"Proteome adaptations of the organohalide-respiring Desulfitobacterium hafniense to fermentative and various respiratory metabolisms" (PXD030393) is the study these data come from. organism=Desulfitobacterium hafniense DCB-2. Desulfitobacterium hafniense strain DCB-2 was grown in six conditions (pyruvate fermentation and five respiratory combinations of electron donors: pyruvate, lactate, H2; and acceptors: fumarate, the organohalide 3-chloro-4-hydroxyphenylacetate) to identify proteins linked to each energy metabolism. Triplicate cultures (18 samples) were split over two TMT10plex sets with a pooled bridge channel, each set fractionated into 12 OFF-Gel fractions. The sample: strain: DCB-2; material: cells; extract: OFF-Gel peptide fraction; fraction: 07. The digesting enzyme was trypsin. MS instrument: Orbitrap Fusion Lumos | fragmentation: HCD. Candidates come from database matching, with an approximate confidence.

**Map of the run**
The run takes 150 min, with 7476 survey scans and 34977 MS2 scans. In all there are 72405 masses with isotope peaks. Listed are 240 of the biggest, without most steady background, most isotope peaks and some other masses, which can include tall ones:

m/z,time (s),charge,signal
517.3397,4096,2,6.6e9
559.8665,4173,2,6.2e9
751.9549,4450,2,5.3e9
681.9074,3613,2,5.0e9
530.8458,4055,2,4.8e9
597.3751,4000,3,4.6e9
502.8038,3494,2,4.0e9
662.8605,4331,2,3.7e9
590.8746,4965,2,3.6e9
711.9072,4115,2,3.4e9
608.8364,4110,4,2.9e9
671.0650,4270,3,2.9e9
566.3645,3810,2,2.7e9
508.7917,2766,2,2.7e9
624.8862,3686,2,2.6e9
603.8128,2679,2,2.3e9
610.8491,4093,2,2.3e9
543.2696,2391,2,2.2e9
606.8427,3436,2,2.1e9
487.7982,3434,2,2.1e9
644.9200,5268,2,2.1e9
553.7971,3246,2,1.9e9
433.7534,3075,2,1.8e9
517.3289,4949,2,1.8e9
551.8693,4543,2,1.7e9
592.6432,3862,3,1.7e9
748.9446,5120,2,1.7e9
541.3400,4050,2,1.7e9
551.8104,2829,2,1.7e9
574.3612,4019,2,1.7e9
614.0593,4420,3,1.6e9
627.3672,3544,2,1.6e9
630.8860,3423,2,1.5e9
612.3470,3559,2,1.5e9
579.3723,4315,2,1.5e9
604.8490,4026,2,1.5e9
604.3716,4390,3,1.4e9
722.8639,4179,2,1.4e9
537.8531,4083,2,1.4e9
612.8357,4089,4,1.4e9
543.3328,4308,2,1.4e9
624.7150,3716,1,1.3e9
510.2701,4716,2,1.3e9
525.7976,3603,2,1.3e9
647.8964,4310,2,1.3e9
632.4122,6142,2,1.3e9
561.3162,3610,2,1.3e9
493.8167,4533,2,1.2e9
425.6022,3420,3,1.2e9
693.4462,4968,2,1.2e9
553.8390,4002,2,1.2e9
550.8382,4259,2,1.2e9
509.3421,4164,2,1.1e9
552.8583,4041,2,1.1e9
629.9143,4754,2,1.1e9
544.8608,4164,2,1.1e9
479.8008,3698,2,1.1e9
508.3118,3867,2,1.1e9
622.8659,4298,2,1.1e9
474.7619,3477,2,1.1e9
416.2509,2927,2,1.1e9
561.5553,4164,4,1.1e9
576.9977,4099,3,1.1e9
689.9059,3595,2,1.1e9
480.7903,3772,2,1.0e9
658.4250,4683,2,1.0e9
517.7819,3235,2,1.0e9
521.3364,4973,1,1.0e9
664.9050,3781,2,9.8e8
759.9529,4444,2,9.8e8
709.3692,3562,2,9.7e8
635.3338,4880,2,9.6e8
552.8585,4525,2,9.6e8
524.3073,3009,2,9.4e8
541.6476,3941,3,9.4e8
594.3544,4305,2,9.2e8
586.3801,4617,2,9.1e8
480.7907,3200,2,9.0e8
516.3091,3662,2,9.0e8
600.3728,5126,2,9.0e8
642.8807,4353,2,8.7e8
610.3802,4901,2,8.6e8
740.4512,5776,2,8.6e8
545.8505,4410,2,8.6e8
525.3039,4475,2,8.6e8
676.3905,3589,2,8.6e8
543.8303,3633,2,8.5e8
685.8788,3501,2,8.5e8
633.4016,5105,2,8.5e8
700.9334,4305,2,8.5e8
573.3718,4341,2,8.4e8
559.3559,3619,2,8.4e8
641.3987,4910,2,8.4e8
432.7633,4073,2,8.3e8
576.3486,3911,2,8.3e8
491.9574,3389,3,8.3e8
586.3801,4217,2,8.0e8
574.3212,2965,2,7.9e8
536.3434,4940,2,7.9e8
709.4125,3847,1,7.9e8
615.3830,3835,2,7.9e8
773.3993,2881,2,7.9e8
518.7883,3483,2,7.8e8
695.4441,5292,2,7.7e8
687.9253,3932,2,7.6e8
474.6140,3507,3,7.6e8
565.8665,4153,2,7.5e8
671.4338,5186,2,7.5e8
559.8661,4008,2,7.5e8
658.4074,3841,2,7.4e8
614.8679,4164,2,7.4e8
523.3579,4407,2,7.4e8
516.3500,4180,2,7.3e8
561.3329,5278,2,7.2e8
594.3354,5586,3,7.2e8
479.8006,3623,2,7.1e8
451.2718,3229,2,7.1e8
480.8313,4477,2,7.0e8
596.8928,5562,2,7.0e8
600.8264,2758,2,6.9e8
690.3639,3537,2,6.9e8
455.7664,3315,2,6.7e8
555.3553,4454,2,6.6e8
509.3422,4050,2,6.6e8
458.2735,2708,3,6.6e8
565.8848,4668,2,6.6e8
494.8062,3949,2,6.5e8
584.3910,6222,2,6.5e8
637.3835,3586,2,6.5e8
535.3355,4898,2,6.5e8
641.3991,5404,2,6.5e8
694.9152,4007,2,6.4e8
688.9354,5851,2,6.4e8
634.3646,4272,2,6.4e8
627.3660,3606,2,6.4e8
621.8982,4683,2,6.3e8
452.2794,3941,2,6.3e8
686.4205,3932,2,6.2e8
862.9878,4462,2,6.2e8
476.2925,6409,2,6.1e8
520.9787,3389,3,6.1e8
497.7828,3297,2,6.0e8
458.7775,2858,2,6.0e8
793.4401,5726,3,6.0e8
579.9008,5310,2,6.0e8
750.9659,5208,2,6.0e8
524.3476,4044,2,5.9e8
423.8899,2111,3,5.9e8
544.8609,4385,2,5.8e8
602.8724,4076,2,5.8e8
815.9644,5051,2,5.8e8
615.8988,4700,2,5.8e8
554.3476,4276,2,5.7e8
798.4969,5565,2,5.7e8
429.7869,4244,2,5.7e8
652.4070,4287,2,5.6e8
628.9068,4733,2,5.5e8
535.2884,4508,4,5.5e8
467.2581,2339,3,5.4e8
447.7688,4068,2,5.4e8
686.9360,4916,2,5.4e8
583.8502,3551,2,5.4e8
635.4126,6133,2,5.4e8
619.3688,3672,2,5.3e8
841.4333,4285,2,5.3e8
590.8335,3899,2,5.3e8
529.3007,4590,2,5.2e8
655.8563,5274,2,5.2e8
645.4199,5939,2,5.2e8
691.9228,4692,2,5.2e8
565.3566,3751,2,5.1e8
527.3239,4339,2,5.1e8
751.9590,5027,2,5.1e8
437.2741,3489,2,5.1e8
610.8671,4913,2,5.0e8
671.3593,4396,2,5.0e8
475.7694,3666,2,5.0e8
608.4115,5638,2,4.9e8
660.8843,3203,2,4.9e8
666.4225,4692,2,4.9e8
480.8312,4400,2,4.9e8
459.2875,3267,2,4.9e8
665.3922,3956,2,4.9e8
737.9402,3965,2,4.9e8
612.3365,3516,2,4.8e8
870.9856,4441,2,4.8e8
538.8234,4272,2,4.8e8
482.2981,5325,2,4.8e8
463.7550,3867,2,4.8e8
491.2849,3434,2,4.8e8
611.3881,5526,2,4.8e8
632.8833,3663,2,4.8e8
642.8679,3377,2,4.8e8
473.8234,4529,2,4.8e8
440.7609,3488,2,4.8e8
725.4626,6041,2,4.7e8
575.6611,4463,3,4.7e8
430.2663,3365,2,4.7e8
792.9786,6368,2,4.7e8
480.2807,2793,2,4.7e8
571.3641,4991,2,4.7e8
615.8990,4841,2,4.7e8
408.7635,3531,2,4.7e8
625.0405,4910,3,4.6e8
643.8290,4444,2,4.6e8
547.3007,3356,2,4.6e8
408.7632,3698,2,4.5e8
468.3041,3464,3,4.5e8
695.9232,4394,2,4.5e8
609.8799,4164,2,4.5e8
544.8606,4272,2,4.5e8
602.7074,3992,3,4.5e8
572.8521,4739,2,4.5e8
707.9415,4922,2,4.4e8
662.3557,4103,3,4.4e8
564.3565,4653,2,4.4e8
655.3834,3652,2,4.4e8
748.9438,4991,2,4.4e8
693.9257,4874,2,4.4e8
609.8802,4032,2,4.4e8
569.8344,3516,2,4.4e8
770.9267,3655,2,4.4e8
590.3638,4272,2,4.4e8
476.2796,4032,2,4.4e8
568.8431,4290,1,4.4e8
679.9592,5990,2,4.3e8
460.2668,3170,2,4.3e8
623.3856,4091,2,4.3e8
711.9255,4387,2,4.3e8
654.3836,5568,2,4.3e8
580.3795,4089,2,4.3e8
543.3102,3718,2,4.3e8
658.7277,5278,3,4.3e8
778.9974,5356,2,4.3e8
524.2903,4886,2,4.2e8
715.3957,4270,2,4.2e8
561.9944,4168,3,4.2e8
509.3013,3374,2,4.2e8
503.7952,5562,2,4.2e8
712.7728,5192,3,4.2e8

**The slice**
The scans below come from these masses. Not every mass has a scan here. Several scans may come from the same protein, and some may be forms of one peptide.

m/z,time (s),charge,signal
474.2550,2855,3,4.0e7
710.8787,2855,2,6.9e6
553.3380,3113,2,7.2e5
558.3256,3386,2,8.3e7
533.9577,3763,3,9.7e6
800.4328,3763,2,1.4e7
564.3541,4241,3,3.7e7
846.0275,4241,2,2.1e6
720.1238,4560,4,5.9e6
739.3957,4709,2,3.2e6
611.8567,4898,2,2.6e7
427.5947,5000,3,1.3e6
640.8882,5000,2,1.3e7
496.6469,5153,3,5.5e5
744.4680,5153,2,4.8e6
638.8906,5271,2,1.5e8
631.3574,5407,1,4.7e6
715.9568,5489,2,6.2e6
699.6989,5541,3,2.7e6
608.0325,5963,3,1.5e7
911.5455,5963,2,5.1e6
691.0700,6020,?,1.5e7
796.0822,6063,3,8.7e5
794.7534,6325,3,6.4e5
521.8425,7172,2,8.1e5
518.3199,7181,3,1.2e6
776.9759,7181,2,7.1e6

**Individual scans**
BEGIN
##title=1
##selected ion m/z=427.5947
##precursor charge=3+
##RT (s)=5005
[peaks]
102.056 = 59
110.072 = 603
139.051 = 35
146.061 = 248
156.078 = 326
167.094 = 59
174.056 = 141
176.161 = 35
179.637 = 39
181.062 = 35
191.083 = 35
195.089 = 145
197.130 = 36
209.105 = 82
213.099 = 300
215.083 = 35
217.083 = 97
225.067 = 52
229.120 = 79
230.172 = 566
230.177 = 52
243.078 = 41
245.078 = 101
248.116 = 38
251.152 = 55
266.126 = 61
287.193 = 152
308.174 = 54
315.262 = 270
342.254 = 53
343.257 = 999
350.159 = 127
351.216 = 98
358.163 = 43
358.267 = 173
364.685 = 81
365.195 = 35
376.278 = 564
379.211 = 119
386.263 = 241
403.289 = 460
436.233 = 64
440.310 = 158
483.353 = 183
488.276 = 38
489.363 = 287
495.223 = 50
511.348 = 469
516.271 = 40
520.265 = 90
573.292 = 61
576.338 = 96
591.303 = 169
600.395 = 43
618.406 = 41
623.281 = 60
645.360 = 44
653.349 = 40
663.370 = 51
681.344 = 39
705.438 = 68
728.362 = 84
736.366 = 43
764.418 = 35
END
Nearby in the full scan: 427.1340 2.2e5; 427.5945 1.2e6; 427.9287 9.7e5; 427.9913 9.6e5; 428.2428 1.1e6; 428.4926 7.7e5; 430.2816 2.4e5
Ranking:
* (+229.16)-GVW(+3.99)SELK(+229.16): 90%
Peak labels: 102.056 (immonium E), 230.172 (cleaved tag), 287.193 (b1), 358.267 (a2), 376.278 (y1), 386.263 (b2), 489.363 (y2), 576.338 (b3), 600.395 (y3-H2O), 618.406 (y3), 645.360 (b4-H2O), 663.370 (b4), 705.438 (y4)

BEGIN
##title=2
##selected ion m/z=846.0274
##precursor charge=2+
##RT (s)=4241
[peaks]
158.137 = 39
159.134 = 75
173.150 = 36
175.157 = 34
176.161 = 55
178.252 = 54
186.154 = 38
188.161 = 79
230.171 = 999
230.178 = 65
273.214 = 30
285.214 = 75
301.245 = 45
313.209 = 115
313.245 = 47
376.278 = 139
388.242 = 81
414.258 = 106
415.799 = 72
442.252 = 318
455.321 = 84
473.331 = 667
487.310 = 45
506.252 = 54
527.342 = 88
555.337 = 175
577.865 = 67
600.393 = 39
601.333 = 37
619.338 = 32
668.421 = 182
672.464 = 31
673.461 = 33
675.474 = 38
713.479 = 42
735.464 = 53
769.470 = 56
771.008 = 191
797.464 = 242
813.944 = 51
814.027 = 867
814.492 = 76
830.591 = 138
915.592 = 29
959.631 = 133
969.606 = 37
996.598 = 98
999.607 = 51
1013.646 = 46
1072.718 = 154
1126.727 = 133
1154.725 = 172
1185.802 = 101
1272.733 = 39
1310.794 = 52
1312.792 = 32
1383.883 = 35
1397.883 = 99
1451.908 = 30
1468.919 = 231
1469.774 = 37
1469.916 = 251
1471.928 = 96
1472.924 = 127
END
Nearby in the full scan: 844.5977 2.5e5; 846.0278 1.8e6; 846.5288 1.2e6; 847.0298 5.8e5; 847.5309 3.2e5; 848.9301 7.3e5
Ranking:
* (+229.16)-M(+15.99)EILEK(+229.16)PK(+229.16): 99%
Peak labels: 230.171 (cleaved tag), 376.278 (y1), 442.252 (b2-CH4SO), 455.321 (y2-H2O), 473.331 (y2), 506.252 (b2), 555.337 (b3-CH4SO), 619.338 (b3), 668.421 (b4-CH4SO), 797.464 (b5-CH4SO), 814.027 (precursor-CH4SO++), 830.591 (y3), 959.631 (y4), 1072.718 (y5), 1154.725 (b6-CH4SO), 1185.802 (y6)

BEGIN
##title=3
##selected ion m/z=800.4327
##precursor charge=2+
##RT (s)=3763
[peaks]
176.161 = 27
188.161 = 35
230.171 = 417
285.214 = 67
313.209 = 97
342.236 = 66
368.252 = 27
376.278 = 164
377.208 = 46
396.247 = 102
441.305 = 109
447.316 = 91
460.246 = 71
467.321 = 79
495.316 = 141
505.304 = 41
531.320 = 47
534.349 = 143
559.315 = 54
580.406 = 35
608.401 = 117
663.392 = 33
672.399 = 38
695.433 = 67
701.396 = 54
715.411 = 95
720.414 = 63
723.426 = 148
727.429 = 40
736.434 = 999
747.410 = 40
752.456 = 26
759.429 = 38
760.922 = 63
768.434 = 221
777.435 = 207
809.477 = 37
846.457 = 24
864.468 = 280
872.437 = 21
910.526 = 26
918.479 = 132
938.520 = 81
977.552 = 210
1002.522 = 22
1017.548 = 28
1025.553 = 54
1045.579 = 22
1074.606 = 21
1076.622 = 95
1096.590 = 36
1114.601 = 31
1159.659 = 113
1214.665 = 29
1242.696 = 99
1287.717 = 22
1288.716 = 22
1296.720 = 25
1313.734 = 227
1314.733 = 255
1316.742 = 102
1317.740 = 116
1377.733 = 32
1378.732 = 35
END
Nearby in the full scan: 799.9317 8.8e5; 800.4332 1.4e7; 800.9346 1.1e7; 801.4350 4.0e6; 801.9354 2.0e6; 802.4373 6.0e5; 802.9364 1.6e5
Ranking:
* (+229.16)-M(+15.99)M(+15.99)VLSGGESAK(+229.16): 99%
Peak labels: 230.171 (cleaved tag), 376.278 (y1), 377.208 (b1), 447.316 (y2), 460.246 (b2-CH4SO), 534.349 (y3), 559.315 (b3-CH4SO), 663.392 (y4), 672.399 (b4-CH4SO), 720.414 (y5), 759.429 (y6-H2O), 768.434 (precursor-CH4SO++), 777.435 (y6), 846.457 (y7-H2O), 864.468 (y7), 977.552 (y8), 1002.522 (b8-CH4SO), 1076.622 (y9), 1159.659 (y10-CH4SO)

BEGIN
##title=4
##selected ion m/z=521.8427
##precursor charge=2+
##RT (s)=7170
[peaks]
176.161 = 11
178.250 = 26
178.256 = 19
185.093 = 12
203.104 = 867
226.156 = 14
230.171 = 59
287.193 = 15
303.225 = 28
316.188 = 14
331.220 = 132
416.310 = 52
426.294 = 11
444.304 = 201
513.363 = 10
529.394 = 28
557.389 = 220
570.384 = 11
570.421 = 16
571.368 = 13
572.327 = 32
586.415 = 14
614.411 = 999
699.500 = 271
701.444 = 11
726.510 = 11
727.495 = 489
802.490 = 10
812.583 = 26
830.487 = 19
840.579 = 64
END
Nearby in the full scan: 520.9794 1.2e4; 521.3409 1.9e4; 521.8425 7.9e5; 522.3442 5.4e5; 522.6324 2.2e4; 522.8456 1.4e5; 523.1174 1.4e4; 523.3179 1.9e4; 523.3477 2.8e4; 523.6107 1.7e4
Ranking:
* (+229.16)-TLLGIIPS: 99%
Peak labels: 185.093 (y2-H2O), 203.104 (y2), 230.171 (cleaved tag), 303.225 (a1), 316.188 (y3), 331.220 (b1), 416.310 (a2), 426.294 (b2-H2O), 444.304 (b2), 529.394 (a3), 557.389 (b3), 586.415 (a4), 614.411 (b4), 699.500 (a5), 727.495 (b5), 812.583 (a6), 840.579 (b6)

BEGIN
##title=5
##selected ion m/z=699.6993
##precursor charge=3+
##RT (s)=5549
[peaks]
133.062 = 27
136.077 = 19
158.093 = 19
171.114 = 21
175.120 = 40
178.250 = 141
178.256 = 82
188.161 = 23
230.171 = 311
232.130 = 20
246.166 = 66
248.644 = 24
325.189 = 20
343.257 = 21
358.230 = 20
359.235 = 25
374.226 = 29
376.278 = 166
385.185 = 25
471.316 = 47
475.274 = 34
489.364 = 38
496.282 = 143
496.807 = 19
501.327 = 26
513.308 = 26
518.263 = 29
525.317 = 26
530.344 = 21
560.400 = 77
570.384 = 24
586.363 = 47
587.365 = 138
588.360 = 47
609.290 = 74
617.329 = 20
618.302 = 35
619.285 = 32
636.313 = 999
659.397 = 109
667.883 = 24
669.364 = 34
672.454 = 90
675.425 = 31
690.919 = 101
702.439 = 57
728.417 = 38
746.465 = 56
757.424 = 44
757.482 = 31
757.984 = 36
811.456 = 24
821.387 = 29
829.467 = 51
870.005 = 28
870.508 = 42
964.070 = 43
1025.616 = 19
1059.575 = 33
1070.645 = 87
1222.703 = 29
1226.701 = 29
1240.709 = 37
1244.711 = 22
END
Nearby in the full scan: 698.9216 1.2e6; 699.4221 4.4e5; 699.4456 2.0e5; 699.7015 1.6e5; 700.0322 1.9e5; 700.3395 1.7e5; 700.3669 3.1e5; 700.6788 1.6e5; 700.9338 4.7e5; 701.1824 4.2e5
Ranking: no confident match

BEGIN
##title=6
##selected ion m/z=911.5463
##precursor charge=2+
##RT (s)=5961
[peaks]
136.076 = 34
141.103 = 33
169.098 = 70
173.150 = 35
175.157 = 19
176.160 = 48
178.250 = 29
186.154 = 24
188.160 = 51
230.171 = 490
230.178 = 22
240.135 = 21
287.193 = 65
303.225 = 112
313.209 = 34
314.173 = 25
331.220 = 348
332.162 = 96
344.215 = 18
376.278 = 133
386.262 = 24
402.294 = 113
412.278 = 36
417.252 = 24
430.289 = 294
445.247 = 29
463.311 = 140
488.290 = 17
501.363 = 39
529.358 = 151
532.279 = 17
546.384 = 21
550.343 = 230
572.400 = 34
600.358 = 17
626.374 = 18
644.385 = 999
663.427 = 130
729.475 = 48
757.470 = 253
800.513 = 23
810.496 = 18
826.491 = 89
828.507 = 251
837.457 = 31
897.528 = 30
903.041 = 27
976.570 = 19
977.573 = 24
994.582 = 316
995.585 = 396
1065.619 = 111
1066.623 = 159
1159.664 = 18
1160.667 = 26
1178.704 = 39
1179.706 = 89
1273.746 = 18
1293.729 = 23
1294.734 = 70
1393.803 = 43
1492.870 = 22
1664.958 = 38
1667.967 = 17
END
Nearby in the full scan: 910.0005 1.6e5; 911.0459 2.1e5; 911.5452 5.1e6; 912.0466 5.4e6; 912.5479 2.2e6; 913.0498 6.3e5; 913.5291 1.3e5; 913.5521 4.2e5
Ranking:
* (+229.16)-TVVDIAPAYLSSK(+229.16): 99%
Peak labels: 136.076 (immonium Y), 141.103 (internal AP-CO), 169.098 (internal AP), 230.171 (cleaved tag), 240.135 (internal APA), 303.225 (a1), 314.173 (internal VVD), 331.220 (b1), 332.162 (internal PAY), 376.278 (y1), 402.294 (a2), 412.278 (b2-H2O), 430.289 (b2), 445.247 (internal PAYL), 463.311 (y2), 501.363 (a3), 529.358 (b3), 532.279 (internal PAYLS), 550.343 (y3), 626.374 (b4-H2O), 644.385 (b4), 663.427 (y4), 729.475 (a5), 757.470 (b5), 800.513 (a6), 810.496 (b6-H2O), 826.491 (y5), 828.507 (b6), 897.528 (y6), 976.570 (y7-H2O), 994.582 (y7), 995.585 (y7 iso1), 1065.619 (y8), 1159.664 (b9), 1178.704 (y9), 1293.729 (y10)

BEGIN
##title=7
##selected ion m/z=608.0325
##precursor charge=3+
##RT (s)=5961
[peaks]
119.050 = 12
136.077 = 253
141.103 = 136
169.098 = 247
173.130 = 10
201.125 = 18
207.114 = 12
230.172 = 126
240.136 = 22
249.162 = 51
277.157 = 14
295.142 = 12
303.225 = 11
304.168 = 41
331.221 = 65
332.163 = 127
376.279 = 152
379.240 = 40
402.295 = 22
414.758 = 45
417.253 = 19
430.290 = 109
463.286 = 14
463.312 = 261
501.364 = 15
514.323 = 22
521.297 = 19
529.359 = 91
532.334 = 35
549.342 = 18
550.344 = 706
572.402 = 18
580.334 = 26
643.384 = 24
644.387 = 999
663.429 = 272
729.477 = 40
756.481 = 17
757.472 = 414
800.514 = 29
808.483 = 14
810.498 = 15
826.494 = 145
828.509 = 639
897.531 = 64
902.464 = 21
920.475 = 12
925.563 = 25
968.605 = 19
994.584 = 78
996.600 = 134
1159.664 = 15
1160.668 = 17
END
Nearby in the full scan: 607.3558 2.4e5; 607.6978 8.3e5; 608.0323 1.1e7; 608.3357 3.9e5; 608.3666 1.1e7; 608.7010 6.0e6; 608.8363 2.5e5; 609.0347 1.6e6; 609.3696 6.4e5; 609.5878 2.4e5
Same neutral mass as scan 6, in a different charge state and at about the same time. Shared peaks include that scan's b9, y1, y2, y3, y4, y5, y6 and y7.
Ranking:
* (+229.16)-TVVDIAPAYLSSK(+229.16): 99%
Peak labels: 136.077 (immonium Y), 141.103 (internal AP-CO), 169.098 (internal AP), 173.130 (internal LS-CO), 201.125 (internal LS), 230.172 (cleaved tag), 240.136 (internal APA), 249.162 (internal YL-CO), 277.157 (internal YL), 303.225 (a1), 331.221 (b1), 332.163 (internal PAY), 376.279 (y1), 402.295 (a2), 430.290 (b2), 463.312 (y2), 501.364 (a3), 529.359 (b3), 532.334 (y3-H2O), 550.344 (y3), 644.387 (b4), 663.429 (y4), 729.477 (a5), 757.472 (b5), 800.514 (a6), 808.483 (y5-H2O), 810.498 (b6-H2O), 826.494 (y5), 828.509 (b6), 897.531 (y6), 925.563 (b7), 968.605 (a8), 994.584 (y7), 996.600 (b8), 1159.664 (b9), 1160.668 (b9 iso1)

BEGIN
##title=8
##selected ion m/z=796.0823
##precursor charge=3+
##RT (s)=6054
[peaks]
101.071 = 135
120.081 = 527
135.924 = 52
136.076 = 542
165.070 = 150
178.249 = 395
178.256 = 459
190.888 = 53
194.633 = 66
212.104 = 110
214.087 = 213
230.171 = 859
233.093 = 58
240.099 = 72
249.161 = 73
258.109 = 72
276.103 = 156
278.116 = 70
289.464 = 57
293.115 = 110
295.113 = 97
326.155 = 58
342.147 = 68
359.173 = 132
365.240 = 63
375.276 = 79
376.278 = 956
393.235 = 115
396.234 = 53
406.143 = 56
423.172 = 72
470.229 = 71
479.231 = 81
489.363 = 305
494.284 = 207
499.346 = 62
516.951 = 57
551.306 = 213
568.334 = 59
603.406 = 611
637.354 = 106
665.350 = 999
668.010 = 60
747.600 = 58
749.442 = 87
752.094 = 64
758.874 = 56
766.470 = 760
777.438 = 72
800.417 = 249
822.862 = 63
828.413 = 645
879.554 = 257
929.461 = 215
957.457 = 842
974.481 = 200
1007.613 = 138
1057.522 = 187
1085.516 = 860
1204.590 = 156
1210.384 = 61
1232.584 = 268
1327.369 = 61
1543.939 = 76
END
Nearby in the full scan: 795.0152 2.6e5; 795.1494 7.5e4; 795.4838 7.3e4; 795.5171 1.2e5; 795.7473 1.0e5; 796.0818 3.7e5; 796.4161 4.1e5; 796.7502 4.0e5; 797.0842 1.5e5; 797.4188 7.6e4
Ranking:
* (+229.16)-YTGNYEQFM(+15.99)QLYNIK(+229.16): 99%
Peak labels: 101.071 (immonium Q), 120.081 (immonium F), 136.076 (immonium Y), 230.171 (cleaved tag), 240.099 (internal EQ-H2O), 258.109 (internal EQ), 276.103 (internal M(+15.99)Q), 278.116 (internal NY), 293.115 (internal YE), 295.113 (internal FM(+15.99)), 365.240 (a1), 376.278 (y1), 393.235 (b1), 423.172 (internal QFM(+15.99)), 489.363 (y2), 494.284 (b2), 551.306 (b3), 603.406 (y3), 637.354 (a4), 665.350 (b4), 749.442 (y4-NH3), 766.470 (y4), 800.417 (a5), 828.413 (b5), 879.554 (y5), 929.461 (a6), 957.457 (b6), 1007.613 (y6), 1057.522 (a7), 1085.516 (b7), 1204.590 (a8), 1232.584 (b8)

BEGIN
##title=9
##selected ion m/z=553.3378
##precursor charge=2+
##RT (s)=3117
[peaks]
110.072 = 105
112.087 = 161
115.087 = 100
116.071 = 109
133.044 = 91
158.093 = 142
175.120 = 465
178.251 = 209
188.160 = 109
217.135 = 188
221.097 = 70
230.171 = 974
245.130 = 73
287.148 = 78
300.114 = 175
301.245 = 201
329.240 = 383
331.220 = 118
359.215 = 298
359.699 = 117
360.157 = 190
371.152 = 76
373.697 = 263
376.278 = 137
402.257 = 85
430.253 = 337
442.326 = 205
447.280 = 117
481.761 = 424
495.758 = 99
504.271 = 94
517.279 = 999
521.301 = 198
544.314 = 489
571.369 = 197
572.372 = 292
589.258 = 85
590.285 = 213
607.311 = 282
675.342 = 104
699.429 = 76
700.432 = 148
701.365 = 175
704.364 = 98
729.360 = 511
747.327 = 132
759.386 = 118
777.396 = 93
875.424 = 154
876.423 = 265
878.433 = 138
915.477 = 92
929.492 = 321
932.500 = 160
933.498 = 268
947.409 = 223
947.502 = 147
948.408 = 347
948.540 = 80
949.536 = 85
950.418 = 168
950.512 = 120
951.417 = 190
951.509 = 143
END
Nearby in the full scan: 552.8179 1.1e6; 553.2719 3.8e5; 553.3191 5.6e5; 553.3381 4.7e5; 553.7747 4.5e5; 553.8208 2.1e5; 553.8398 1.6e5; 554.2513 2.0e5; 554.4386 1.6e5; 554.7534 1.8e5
Ranking:
* (+229.16)-EGVSGAK(+229.16): 45%
Peak labels: 230.171 (cleaved tag), 331.220 (a1), 359.215 (b1), 376.278 (y1)

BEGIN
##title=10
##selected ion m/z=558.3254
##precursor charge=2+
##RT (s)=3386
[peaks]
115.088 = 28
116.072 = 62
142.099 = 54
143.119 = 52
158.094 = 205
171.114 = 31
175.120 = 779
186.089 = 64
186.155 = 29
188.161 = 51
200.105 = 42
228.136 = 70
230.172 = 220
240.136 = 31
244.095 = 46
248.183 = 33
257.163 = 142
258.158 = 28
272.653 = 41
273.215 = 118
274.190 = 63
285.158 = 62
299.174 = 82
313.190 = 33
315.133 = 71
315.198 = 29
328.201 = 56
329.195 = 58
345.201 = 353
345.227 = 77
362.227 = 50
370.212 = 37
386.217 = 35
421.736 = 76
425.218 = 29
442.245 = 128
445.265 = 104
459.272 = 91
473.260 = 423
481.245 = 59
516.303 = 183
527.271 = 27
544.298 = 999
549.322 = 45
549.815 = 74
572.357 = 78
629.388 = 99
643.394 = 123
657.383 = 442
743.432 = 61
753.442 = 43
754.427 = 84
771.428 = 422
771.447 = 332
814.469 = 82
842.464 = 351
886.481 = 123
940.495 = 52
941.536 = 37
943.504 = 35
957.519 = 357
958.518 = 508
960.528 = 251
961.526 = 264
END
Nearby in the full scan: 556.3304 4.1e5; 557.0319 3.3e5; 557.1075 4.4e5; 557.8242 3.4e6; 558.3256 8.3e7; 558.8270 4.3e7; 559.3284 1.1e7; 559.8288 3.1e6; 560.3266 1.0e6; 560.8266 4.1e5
Ranking:
* (+229.16)-DQAINAVR: 99%
Peak labels: 143.119 (internal AV-CO), 158.094 (y1-NH3), 171.114 (internal AV), 175.120 (y1), 186.089 (internal NA), 200.105 (internal QA), 228.136 (internal IN), 230.172 (cleaved tag), 257.163 (y2-NH3), 274.190 (y2), 285.158 (internal NAV), 299.174 (internal AIN), 313.190 (internal QAI), 328.201 (y3-NH3), 345.201 (b1), 345.227 (y3), 370.212 (internal AINA), 442.245 (y4-NH3), 445.265 (a2), 459.272 (y4), 473.260 (b2), 516.303 (a3), 527.271 (b3-NH3), 544.298 (b3), 549.322 (precursor-H2O++), 549.815 (precursor-NH3++), 572.357 (y5), 629.388 (a4), 643.394 (y6), 657.383 (b4), 743.432 (a5), 754.427 (y7-NH3), 771.428 (b5), 771.447 (y7), 814.469 (a6), 842.464 (b6), 941.536 (b7)

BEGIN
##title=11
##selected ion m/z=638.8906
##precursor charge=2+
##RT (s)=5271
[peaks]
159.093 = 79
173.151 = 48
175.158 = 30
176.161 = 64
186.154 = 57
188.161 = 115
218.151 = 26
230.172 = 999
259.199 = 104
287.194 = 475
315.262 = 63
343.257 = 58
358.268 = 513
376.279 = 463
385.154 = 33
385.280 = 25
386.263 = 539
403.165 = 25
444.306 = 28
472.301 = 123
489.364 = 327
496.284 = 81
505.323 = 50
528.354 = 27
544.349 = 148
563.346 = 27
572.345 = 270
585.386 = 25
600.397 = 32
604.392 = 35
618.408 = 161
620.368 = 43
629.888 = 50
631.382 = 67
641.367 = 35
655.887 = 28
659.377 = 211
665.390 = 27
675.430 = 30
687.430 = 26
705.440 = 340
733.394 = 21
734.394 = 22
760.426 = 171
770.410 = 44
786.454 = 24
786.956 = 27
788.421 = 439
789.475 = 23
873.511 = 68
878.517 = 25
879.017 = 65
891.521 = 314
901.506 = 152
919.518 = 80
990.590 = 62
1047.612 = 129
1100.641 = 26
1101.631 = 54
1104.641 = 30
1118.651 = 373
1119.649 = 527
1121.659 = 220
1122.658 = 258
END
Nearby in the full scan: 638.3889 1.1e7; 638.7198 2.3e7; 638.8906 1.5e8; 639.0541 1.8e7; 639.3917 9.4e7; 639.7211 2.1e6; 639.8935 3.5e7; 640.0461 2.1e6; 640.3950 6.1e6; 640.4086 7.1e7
Compared with scan 1, this peptide measures about 4.00 Da lighter. Recurring here: scan 1's b1, b2, y1, y2, y3 and y4. Shifted by that mass: scan 1's b3 to 572.345, b4 to 659.377.
Ranking:
* (+229.16)-GVWSELK(+229.16): 99%
Peak labels: 159.093 (immonium W), 230.172 (cleaved tag), 259.199 (a1), 287.194 (b1), 358.268 (a2), 376.279 (y1), 385.154 (internal WSE-H2O), 386.263 (b2), 403.165 (internal WSE), 489.364 (y2), 544.349 (a3), 572.345 (b3), 600.397 (y3-H2O), 618.408 (y3), 629.888 (precursor-H2O++), 631.382 (a4), 641.367 (b4-H2O), 659.377 (b4), 687.430 (y4-H2O), 705.440 (y4), 760.426 (a5), 770.410 (b5-H2O), 788.421 (b5), 873.511 (y5-H2O), 891.521 (y5), 901.506 (b6), 990.590 (y6)

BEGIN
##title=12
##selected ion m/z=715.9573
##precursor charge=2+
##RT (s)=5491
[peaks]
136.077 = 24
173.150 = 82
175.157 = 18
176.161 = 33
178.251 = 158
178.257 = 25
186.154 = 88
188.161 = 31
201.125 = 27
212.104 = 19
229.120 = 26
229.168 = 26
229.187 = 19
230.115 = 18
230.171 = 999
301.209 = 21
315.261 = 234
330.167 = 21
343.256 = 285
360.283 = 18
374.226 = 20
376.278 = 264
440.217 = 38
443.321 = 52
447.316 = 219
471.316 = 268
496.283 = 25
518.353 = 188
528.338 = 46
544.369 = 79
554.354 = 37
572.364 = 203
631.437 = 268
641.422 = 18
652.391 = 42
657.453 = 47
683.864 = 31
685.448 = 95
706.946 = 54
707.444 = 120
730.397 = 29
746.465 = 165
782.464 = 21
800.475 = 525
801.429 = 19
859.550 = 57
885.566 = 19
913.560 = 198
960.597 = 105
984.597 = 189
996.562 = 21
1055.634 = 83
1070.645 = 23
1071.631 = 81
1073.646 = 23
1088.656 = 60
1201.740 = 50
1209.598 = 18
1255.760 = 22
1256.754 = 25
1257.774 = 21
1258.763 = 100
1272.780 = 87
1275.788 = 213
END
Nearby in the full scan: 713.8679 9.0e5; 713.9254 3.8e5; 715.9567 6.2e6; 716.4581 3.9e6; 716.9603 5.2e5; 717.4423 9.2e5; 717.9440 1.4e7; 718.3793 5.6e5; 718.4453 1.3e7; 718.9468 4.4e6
Ranking:
* (+229.16)-LQTIDLAAK(+229.16): 99%
Peak labels: 201.125 (internal ID-CO), 212.104 (internal QT-H2O), 229.120 (internal ID), 230.115 (internal QT), 230.171 (cleaved tag), 315.261 (a1), 330.167 (internal TID), 343.256 (b1), 376.278 (y1), 443.321 (a2), 447.316 (y2), 471.316 (b2), 518.353 (y3), 544.369 (a3), 554.354 (b3-H2O), 572.364 (b3), 631.437 (y4), 657.453 (a4), 685.448 (b4), 706.946 (precursor-H2O++), 707.444 (precursor-NH3++), 746.465 (y5), 782.464 (b5-H2O), 800.475 (b5), 859.550 (y6), 885.566 (a6), 913.560 (b6), 960.597 (y7), 984.597 (b7), 1055.634 (b8), 1070.645 (y8-H2O), 1071.631 (y8-NH3), 1088.656 (y8)

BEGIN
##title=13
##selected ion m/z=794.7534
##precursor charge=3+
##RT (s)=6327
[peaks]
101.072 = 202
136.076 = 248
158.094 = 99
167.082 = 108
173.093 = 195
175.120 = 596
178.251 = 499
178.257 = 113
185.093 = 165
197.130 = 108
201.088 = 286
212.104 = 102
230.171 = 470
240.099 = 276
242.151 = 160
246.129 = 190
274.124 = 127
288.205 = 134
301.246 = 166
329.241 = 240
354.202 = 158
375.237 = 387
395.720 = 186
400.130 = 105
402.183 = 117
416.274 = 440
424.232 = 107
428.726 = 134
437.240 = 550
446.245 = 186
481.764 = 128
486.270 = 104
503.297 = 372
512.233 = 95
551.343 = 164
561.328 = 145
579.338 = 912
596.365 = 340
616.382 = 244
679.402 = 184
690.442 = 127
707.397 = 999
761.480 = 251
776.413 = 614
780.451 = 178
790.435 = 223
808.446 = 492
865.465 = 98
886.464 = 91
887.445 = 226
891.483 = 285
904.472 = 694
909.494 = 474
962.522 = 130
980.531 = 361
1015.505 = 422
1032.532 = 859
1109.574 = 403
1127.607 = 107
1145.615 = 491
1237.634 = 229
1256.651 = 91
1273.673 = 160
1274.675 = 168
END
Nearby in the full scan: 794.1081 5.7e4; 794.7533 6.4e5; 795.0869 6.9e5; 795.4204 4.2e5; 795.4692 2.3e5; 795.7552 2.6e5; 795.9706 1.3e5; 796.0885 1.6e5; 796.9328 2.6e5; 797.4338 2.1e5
Ranking:
* (+229.16)-VSYQTTAEQLQQC(+57.02)IQSLR: 99%
Peak labels: 101.072 (immonium Q), 136.076 (immonium Y), 158.094 (y1-NH3), 173.093 (internal TA), 175.120 (y1), 201.088 (internal AE), 230.171 (cleaved tag), 242.151 (internal QL), 246.129 (internal C(+57.02)I-CO), 274.124 (internal C(+57.02)I), 288.205 (y2), 301.246 (a1), 329.241 (b1), 375.237 (y3), 402.183 (internal QC(+57.02)I), 416.274 (b2), 486.270 (y4-NH3), 503.297 (y4), 551.343 (a3), 561.328 (b3-H2O), 579.338 (b3), 616.382 (y5), 679.402 (a4), 707.397 (b4), 776.413 (y6), 780.451 (a5), 790.435 (b5-H2O), 808.446 (b5), 886.464 (y7-H2O), 887.445 (y7-NH3), 891.483 (b6-H2O), 904.472 (y7), 909.494 (b6), 962.522 (b7-H2O), 980.531 (b7), 1015.505 (y8-NH3), 1032.532 (y8), 1109.574 (b8), 1127.607 (y9-H2O), 1145.615 (y9), 1237.634 (b9), 1256.651 (y10-NH3), 1273.673 (y10), 1274.675 (y10 iso1)

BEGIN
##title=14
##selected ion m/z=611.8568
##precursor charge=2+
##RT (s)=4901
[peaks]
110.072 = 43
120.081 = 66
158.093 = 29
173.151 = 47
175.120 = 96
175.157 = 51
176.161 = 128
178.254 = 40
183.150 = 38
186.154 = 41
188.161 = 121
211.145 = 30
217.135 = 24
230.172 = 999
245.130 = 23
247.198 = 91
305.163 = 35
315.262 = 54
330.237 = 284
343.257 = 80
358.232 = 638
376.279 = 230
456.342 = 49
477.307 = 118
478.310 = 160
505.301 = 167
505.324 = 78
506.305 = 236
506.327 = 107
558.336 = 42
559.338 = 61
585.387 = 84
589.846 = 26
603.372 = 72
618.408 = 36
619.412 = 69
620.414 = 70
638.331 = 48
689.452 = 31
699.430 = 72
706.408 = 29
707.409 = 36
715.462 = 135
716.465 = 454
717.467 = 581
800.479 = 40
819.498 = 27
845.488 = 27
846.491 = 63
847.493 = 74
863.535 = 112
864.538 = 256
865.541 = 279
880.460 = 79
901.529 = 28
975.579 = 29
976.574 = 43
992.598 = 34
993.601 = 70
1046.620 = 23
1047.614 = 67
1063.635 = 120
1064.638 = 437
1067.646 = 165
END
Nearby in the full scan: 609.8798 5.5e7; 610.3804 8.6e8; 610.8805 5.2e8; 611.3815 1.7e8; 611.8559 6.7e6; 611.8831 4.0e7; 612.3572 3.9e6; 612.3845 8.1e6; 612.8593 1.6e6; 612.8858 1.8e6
Ranking:
* (+229.16)-ILENTTFR: 90%
Peak labels: 120.081 (immonium F), 158.093 (y1-NH3), 175.120 (y1), 230.172 (cleaved tag), 305.163 (y2-NH3), 315.262 (a1), 343.257 (b1), 456.342 (b2), 585.387 (b3), 638.331 (y5), 699.430 (b4), 800.479 (b5), 880.460 (y7), 901.529 (b6)

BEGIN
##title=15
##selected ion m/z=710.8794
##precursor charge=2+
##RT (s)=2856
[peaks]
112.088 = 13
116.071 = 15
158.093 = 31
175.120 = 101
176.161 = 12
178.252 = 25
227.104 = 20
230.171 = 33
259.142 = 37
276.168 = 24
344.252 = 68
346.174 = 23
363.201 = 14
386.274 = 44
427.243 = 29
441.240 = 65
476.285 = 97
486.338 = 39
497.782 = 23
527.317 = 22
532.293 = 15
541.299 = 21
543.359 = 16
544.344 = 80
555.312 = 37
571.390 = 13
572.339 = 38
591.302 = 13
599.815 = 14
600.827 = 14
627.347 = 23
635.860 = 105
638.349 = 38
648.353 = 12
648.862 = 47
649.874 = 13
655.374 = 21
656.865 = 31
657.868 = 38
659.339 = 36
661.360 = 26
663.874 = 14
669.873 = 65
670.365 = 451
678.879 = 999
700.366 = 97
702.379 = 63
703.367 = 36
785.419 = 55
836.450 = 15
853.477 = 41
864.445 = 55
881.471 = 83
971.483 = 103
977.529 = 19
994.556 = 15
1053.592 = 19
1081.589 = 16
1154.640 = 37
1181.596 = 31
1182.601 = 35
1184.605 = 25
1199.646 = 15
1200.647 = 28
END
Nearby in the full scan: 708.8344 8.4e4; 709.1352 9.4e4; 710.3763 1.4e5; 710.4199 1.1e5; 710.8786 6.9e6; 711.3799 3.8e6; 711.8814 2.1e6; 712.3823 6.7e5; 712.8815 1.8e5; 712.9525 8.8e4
Ranking:
* (+229.16)-RGEM(+15.99)PELSTR: 99%
Peak labels: 112.088 (immonium R-NH3), 158.093 (y1-NH3), 175.120 (y1), 230.171 (cleaved tag), 259.142 (y2-NH3), 276.168 (y2), 346.174 (y3-NH3), 363.201 (y3), 386.274 (b1), 476.285 (y4), 544.344 (a3), 555.312 (b3-NH3), 572.339 (b3), 655.374 (b4-CH4SO), 678.879 (precursor-CH4SO++), 702.379 (y6), 785.419 (y7-CH4SO), 881.471 (b6-CH4SO), 971.483 (y9-CH4SO), 994.556 (b7-CH4SO), 1081.589 (b8-CH4SO)

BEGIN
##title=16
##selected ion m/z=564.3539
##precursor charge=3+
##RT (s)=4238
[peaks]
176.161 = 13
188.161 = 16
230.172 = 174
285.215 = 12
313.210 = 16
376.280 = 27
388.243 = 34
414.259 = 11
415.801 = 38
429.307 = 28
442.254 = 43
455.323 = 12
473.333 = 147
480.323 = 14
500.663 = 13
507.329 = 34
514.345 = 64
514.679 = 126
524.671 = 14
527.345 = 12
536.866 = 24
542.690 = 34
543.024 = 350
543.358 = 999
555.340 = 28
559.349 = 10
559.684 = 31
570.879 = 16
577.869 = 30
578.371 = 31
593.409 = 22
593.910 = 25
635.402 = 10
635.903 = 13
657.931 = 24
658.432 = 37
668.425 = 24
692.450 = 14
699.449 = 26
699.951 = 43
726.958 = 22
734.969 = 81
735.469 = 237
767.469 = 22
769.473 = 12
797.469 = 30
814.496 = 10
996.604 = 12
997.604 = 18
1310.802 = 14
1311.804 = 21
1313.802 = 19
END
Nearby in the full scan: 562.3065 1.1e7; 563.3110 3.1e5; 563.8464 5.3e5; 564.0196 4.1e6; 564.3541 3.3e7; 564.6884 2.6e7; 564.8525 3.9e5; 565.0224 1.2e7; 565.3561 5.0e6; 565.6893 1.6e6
Ranking:
* (+229.16)-M(+15.99)EILEK(+229.16)PK(+229.16): 70%
* (+229.16)-M(+15.99)LEIEK(+229.16)PK(+229.16): 15%
More than one peptide fits the precursor and some of the fragments.
Peak labels (first sequence): 230.172 (cleaved tag), 376.280 (y1), 415.801 (y3++), 442.254 (b2-CH4SO), 455.323 (y2-H2O), 473.333 (y2), 480.323 (y4++), 536.866 (y5++), 543.024 (precursor-CH4SO+++), 555.340 (b3-CH4SO), 593.409 (y6++), 593.910 (y6++ iso1), 657.931 (y7++), 658.432 (y7++ iso1), 668.425 (b4-CH4SO), 797.469 (b5-CH4SO)

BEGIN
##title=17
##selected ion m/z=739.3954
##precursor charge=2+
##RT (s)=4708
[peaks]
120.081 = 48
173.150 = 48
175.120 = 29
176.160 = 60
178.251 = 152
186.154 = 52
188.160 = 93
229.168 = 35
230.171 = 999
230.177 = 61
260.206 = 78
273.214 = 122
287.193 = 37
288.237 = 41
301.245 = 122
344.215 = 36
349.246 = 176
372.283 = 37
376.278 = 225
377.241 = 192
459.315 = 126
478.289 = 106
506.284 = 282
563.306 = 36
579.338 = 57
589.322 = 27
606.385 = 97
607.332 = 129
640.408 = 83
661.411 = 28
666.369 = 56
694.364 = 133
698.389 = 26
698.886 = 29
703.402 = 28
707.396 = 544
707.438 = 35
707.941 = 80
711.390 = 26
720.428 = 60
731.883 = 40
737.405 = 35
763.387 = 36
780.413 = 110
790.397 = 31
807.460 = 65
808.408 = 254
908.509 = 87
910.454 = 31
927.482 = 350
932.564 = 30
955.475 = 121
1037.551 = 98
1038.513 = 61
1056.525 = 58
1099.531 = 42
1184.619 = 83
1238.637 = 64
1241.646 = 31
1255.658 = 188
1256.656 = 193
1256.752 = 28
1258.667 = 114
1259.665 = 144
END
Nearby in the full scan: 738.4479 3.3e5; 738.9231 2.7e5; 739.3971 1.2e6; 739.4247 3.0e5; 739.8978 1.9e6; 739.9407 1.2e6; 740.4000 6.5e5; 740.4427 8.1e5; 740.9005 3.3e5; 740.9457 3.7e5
Ranking:
* (+229.16)-FETSNFM(+15.99)K(+229.16): 95%
Peak labels: 120.081 (immonium F), 230.171 (cleaved tag), 349.246 (a1), 376.278 (y1), 377.241 (b1), 459.315 (y2-CH4SO), 478.289 (a2), 506.284 (b2), 579.338 (a3), 589.322 (b3-H2O), 606.385 (y3-CH4SO), 607.332 (b3), 666.369 (a4), 694.364 (b4), 707.396 (precursor-CH4SO++), 720.428 (y4-CH4SO), 780.413 (a5), 790.397 (b5-H2O), 807.460 (y5-CH4SO), 808.408 (b5), 908.509 (y6-CH4SO), 927.482 (a6), 955.475 (b6), 1037.551 (y7-CH4SO), 1038.513 (b7-CH4SO)

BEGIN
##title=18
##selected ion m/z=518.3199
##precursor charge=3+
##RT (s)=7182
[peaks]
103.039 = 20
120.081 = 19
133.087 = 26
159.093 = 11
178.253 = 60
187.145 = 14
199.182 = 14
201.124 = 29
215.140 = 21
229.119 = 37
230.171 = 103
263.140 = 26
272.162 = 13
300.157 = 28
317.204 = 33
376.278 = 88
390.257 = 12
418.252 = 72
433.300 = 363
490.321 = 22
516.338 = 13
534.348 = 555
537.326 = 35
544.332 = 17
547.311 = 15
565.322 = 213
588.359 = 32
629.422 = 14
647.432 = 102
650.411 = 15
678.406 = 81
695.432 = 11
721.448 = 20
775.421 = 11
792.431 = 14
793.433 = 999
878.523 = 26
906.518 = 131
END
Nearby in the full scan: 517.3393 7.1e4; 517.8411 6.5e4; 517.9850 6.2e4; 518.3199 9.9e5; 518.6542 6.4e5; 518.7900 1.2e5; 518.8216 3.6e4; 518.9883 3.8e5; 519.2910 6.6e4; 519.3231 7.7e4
Ranking:
* (+229.16)-STFLDIITGK(+229.16): 99%
Peak labels: 120.081 (immonium F), 187.145 (internal IT-CO), 201.124 (internal LD-CO), 215.140 (internal IT), 229.119 (internal LD), 230.171 (cleaved tag), 272.162 (internal ITG), 317.204 (b1), 376.278 (y1), 390.257 (a2), 418.252 (b2), 433.300 (y2), 516.338 (y3-H2O), 534.348 (y3), 537.326 (a3), 547.311 (b3-H2O), 565.322 (b3), 629.422 (y4-H2O), 647.432 (y4), 650.411 (a4), 678.406 (b4), 775.421 (b5-H2O), 793.433 (b5), 878.523 (a6), 906.518 (b6)

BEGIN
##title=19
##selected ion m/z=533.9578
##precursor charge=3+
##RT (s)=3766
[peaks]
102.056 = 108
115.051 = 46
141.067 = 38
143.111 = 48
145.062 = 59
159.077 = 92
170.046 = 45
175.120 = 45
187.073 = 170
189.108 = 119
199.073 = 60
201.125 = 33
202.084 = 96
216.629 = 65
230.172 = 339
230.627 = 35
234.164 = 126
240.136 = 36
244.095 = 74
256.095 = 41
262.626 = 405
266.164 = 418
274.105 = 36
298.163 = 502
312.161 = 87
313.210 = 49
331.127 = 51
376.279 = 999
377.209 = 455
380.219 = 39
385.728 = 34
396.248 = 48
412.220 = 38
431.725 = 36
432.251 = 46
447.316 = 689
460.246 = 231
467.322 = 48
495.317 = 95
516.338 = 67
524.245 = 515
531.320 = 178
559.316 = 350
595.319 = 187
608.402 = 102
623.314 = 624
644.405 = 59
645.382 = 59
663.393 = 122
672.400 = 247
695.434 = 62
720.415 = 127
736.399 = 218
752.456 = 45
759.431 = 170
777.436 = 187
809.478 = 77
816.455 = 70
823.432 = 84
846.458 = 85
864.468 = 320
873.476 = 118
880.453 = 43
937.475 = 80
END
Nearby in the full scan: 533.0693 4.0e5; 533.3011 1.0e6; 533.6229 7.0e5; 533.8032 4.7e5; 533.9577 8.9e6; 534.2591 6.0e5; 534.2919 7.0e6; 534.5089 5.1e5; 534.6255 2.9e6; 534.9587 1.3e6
The same neutral mass as scan 3, at another charge and at about the same time. Shared peaks include scan 3's b1, y1, y2, y4, y5, y6 and y7.
Ranking:
* (+229.16)-M(+15.99)M(+15.99)VLSGGESAK(+229.16): 99%
Peak labels: 102.056 (immonium E), 115.051 (internal GG), 141.067 (internal SA-H2O), 145.062 (internal SG), 159.077 (internal SA), 187.073 (internal GE), 201.125 (internal LS), 202.084 (internal SGG), 230.172 (cleaved tag), 244.095 (internal GGE), 256.095 (internal GES-H2O), 274.105 (internal GES), 331.127 (internal SGGE), 376.279 (y1), 377.209 (b1), 380.219 (y6-H2O++), 447.316 (y2), 460.246 (b2-CH4SO), 516.338 (y3-H2O), 524.245 (b2), 559.316 (b3-CH4SO), 595.319 (a3), 623.314 (b3), 645.382 (y4-H2O), 663.393 (y4), 672.400 (b4-CH4SO), 720.415 (y5), 736.399 (b4), 759.431 (y6-H2O), 777.436 (y6), 816.455 (b6-CH4SO), 823.432 (b5), 846.458 (y7-H2O), 864.468 (y7), 873.476 (b7-CH4SO), 880.453 (b6), 937.475 (b7)

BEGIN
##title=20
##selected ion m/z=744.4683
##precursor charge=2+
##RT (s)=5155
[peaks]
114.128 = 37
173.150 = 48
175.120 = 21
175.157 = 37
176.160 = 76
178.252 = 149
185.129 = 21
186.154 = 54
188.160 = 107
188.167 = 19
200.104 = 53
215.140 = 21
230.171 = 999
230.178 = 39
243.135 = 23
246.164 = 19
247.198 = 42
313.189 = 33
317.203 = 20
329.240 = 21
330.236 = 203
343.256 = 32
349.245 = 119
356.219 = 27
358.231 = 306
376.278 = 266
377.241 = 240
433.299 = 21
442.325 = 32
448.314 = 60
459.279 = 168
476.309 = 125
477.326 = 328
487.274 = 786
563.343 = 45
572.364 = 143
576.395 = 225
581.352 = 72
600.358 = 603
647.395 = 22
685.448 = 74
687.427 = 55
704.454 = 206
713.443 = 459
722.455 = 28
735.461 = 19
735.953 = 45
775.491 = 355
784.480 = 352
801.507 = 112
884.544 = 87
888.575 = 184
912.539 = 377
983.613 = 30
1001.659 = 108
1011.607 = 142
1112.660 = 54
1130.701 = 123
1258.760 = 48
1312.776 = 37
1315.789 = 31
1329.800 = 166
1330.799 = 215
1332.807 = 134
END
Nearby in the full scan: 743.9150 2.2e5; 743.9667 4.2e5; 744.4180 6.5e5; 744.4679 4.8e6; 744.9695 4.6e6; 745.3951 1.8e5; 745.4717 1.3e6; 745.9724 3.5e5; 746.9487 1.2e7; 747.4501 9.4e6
Ranking:
* (+229.16)-QELLAQVTK(+229.16): 99%
Peak labels: 185.129 (internal LA), 200.104 (internal AQ), 215.140 (internal EL-CO), 230.171 (cleaved tag), 243.135 (internal EL), 313.189 (internal LAQ), 330.236 (a1), 356.219 (internal ELL), 358.231 (b1), 376.278 (y1), 459.279 (a2), 477.326 (y2), 487.274 (b2), 572.364 (a3), 576.395 (y3), 600.358 (b3), 685.448 (a4), 687.427 (y4-NH3), 704.454 (y4), 713.443 (b4), 735.461 (precursor-H2O++), 735.953 (precursor-NH3++), 775.491 (y5), 784.480 (b5), 884.544 (a6), 888.575 (y6), 912.539 (b6), 983.613 (a7), 1001.659 (y7), 1011.607 (b7), 1112.660 (b8), 1130.701 (y8)

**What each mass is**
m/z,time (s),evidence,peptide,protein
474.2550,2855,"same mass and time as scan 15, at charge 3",(+229.16)-RGEM(+15.99)PELSTR,Meso-diaminopimelate D-dehydrogenase (B8FZH2)
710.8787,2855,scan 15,(+229.16)-RGEM(+15.99)PELSTR,Meso-diaminopimelate D-dehydrogenase (B8FZH2)
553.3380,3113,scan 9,(+229.16)-EGVSGAK(+229.16) (only a guess),"Meso-diaminopimelate D-dehydrogenase (B8FZH2), if the peptide is right"
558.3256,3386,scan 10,(+229.16)-DQAINAVR,Meso-diaminopimelate D-dehydrogenase (B8FZH2)
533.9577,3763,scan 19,(+229.16)-M(+15.99)M(+15.99)VLSGGESAK(+229.16),ABC transporter related (B8G096)
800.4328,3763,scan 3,(+229.16)-M(+15.99)M(+15.99)VLSGGESAK(+229.16),ABC transporter related (B8G096)
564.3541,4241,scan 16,(+229.16)-M(+15.99)EILEK(+229.16)PK(+229.16) (uncertain),"ABC transporter related (B8G096), if the peptide is right"
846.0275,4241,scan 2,(+229.16)-M(+15.99)EILEK(+229.16)PK(+229.16),ABC transporter related (B8G096)
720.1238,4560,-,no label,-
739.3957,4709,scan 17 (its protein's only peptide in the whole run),(+229.16)-FETSNFM(+15.99)K(+229.16),"Transcriptional repressor, CopY family (B8FXI1) (rests on one peptide)"
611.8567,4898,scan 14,(+229.16)-ILENTTFR,ABC transporter related (B8G096)
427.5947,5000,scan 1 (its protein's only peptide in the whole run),(+229.16)-GVW(+3.99)SELK(+229.16),secE (rests on one peptide)
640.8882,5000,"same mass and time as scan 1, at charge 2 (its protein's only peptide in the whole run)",(+229.16)-GVW(+3.99)SELK(+229.16),secE (rests on one peptide)
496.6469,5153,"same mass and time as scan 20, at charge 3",(+229.16)-QELLAQVTK(+229.16),"Ribonuclease, Rne/Rng family (B8FUS4)"
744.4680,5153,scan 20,(+229.16)-QELLAQVTK(+229.16),"Ribonuclease, Rne/Rng family (B8FUS4)"
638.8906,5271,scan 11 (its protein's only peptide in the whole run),(+229.16)-GVWSELK(+229.16),secE (rests on one peptide)
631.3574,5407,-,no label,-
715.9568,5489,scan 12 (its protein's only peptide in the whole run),(+229.16)-LQTIDLAAK(+229.16),Radical SAM domain protein (B8FR51) (rests on one peptide)
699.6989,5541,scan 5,no label,-
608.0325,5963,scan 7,(+229.16)-TVVDIAPAYLSSK(+229.16),Meso-diaminopimelate D-dehydrogenase (B8FZH2)
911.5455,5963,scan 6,(+229.16)-TVVDIAPAYLSSK(+229.16),Meso-diaminopimelate D-dehydrogenase (B8FZH2)
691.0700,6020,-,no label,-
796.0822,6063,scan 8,(+229.16)-YTGNYEQFM(+15.99)QLYNIK(+229.16),ABC transporter related (B8G096)
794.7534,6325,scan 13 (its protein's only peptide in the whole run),(+229.16)-VSYQTTAEQLQQC(+57.02)IQSLR,MscS Mechanosensitive ion channel (B8FYB8) (rests on one peptide)
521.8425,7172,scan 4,(+229.16)-TLLGIIPS,ABC transporter related (B8G096)
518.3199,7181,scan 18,(+229.16)-STFLDIITGK(+229.16),ABC transporter related (B8G096)
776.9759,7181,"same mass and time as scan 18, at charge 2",(+229.16)-STFLDIITGK(+229.16),ABC transporter related (B8G096)

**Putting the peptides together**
- Scans 2, 3, 4, 8, 14, 18 and 19: 6 peptides of ABC transporter related (Dhaf_3134, B8G096). These scans cover residues 18-25, 43-52, 240-254, 299-306, 369-376 and 438-448 of its 518 residues. Scan 16 may belong here too.
- Scans 6, 7, 10 and 15: 3 peptides of Meso-diaminopimelate D-dehydrogenase (Dhaf_0187, B8FZH2). These scans cover residues 178-195 and 307-319 of its 329 residues. Scan 9 may belong here too.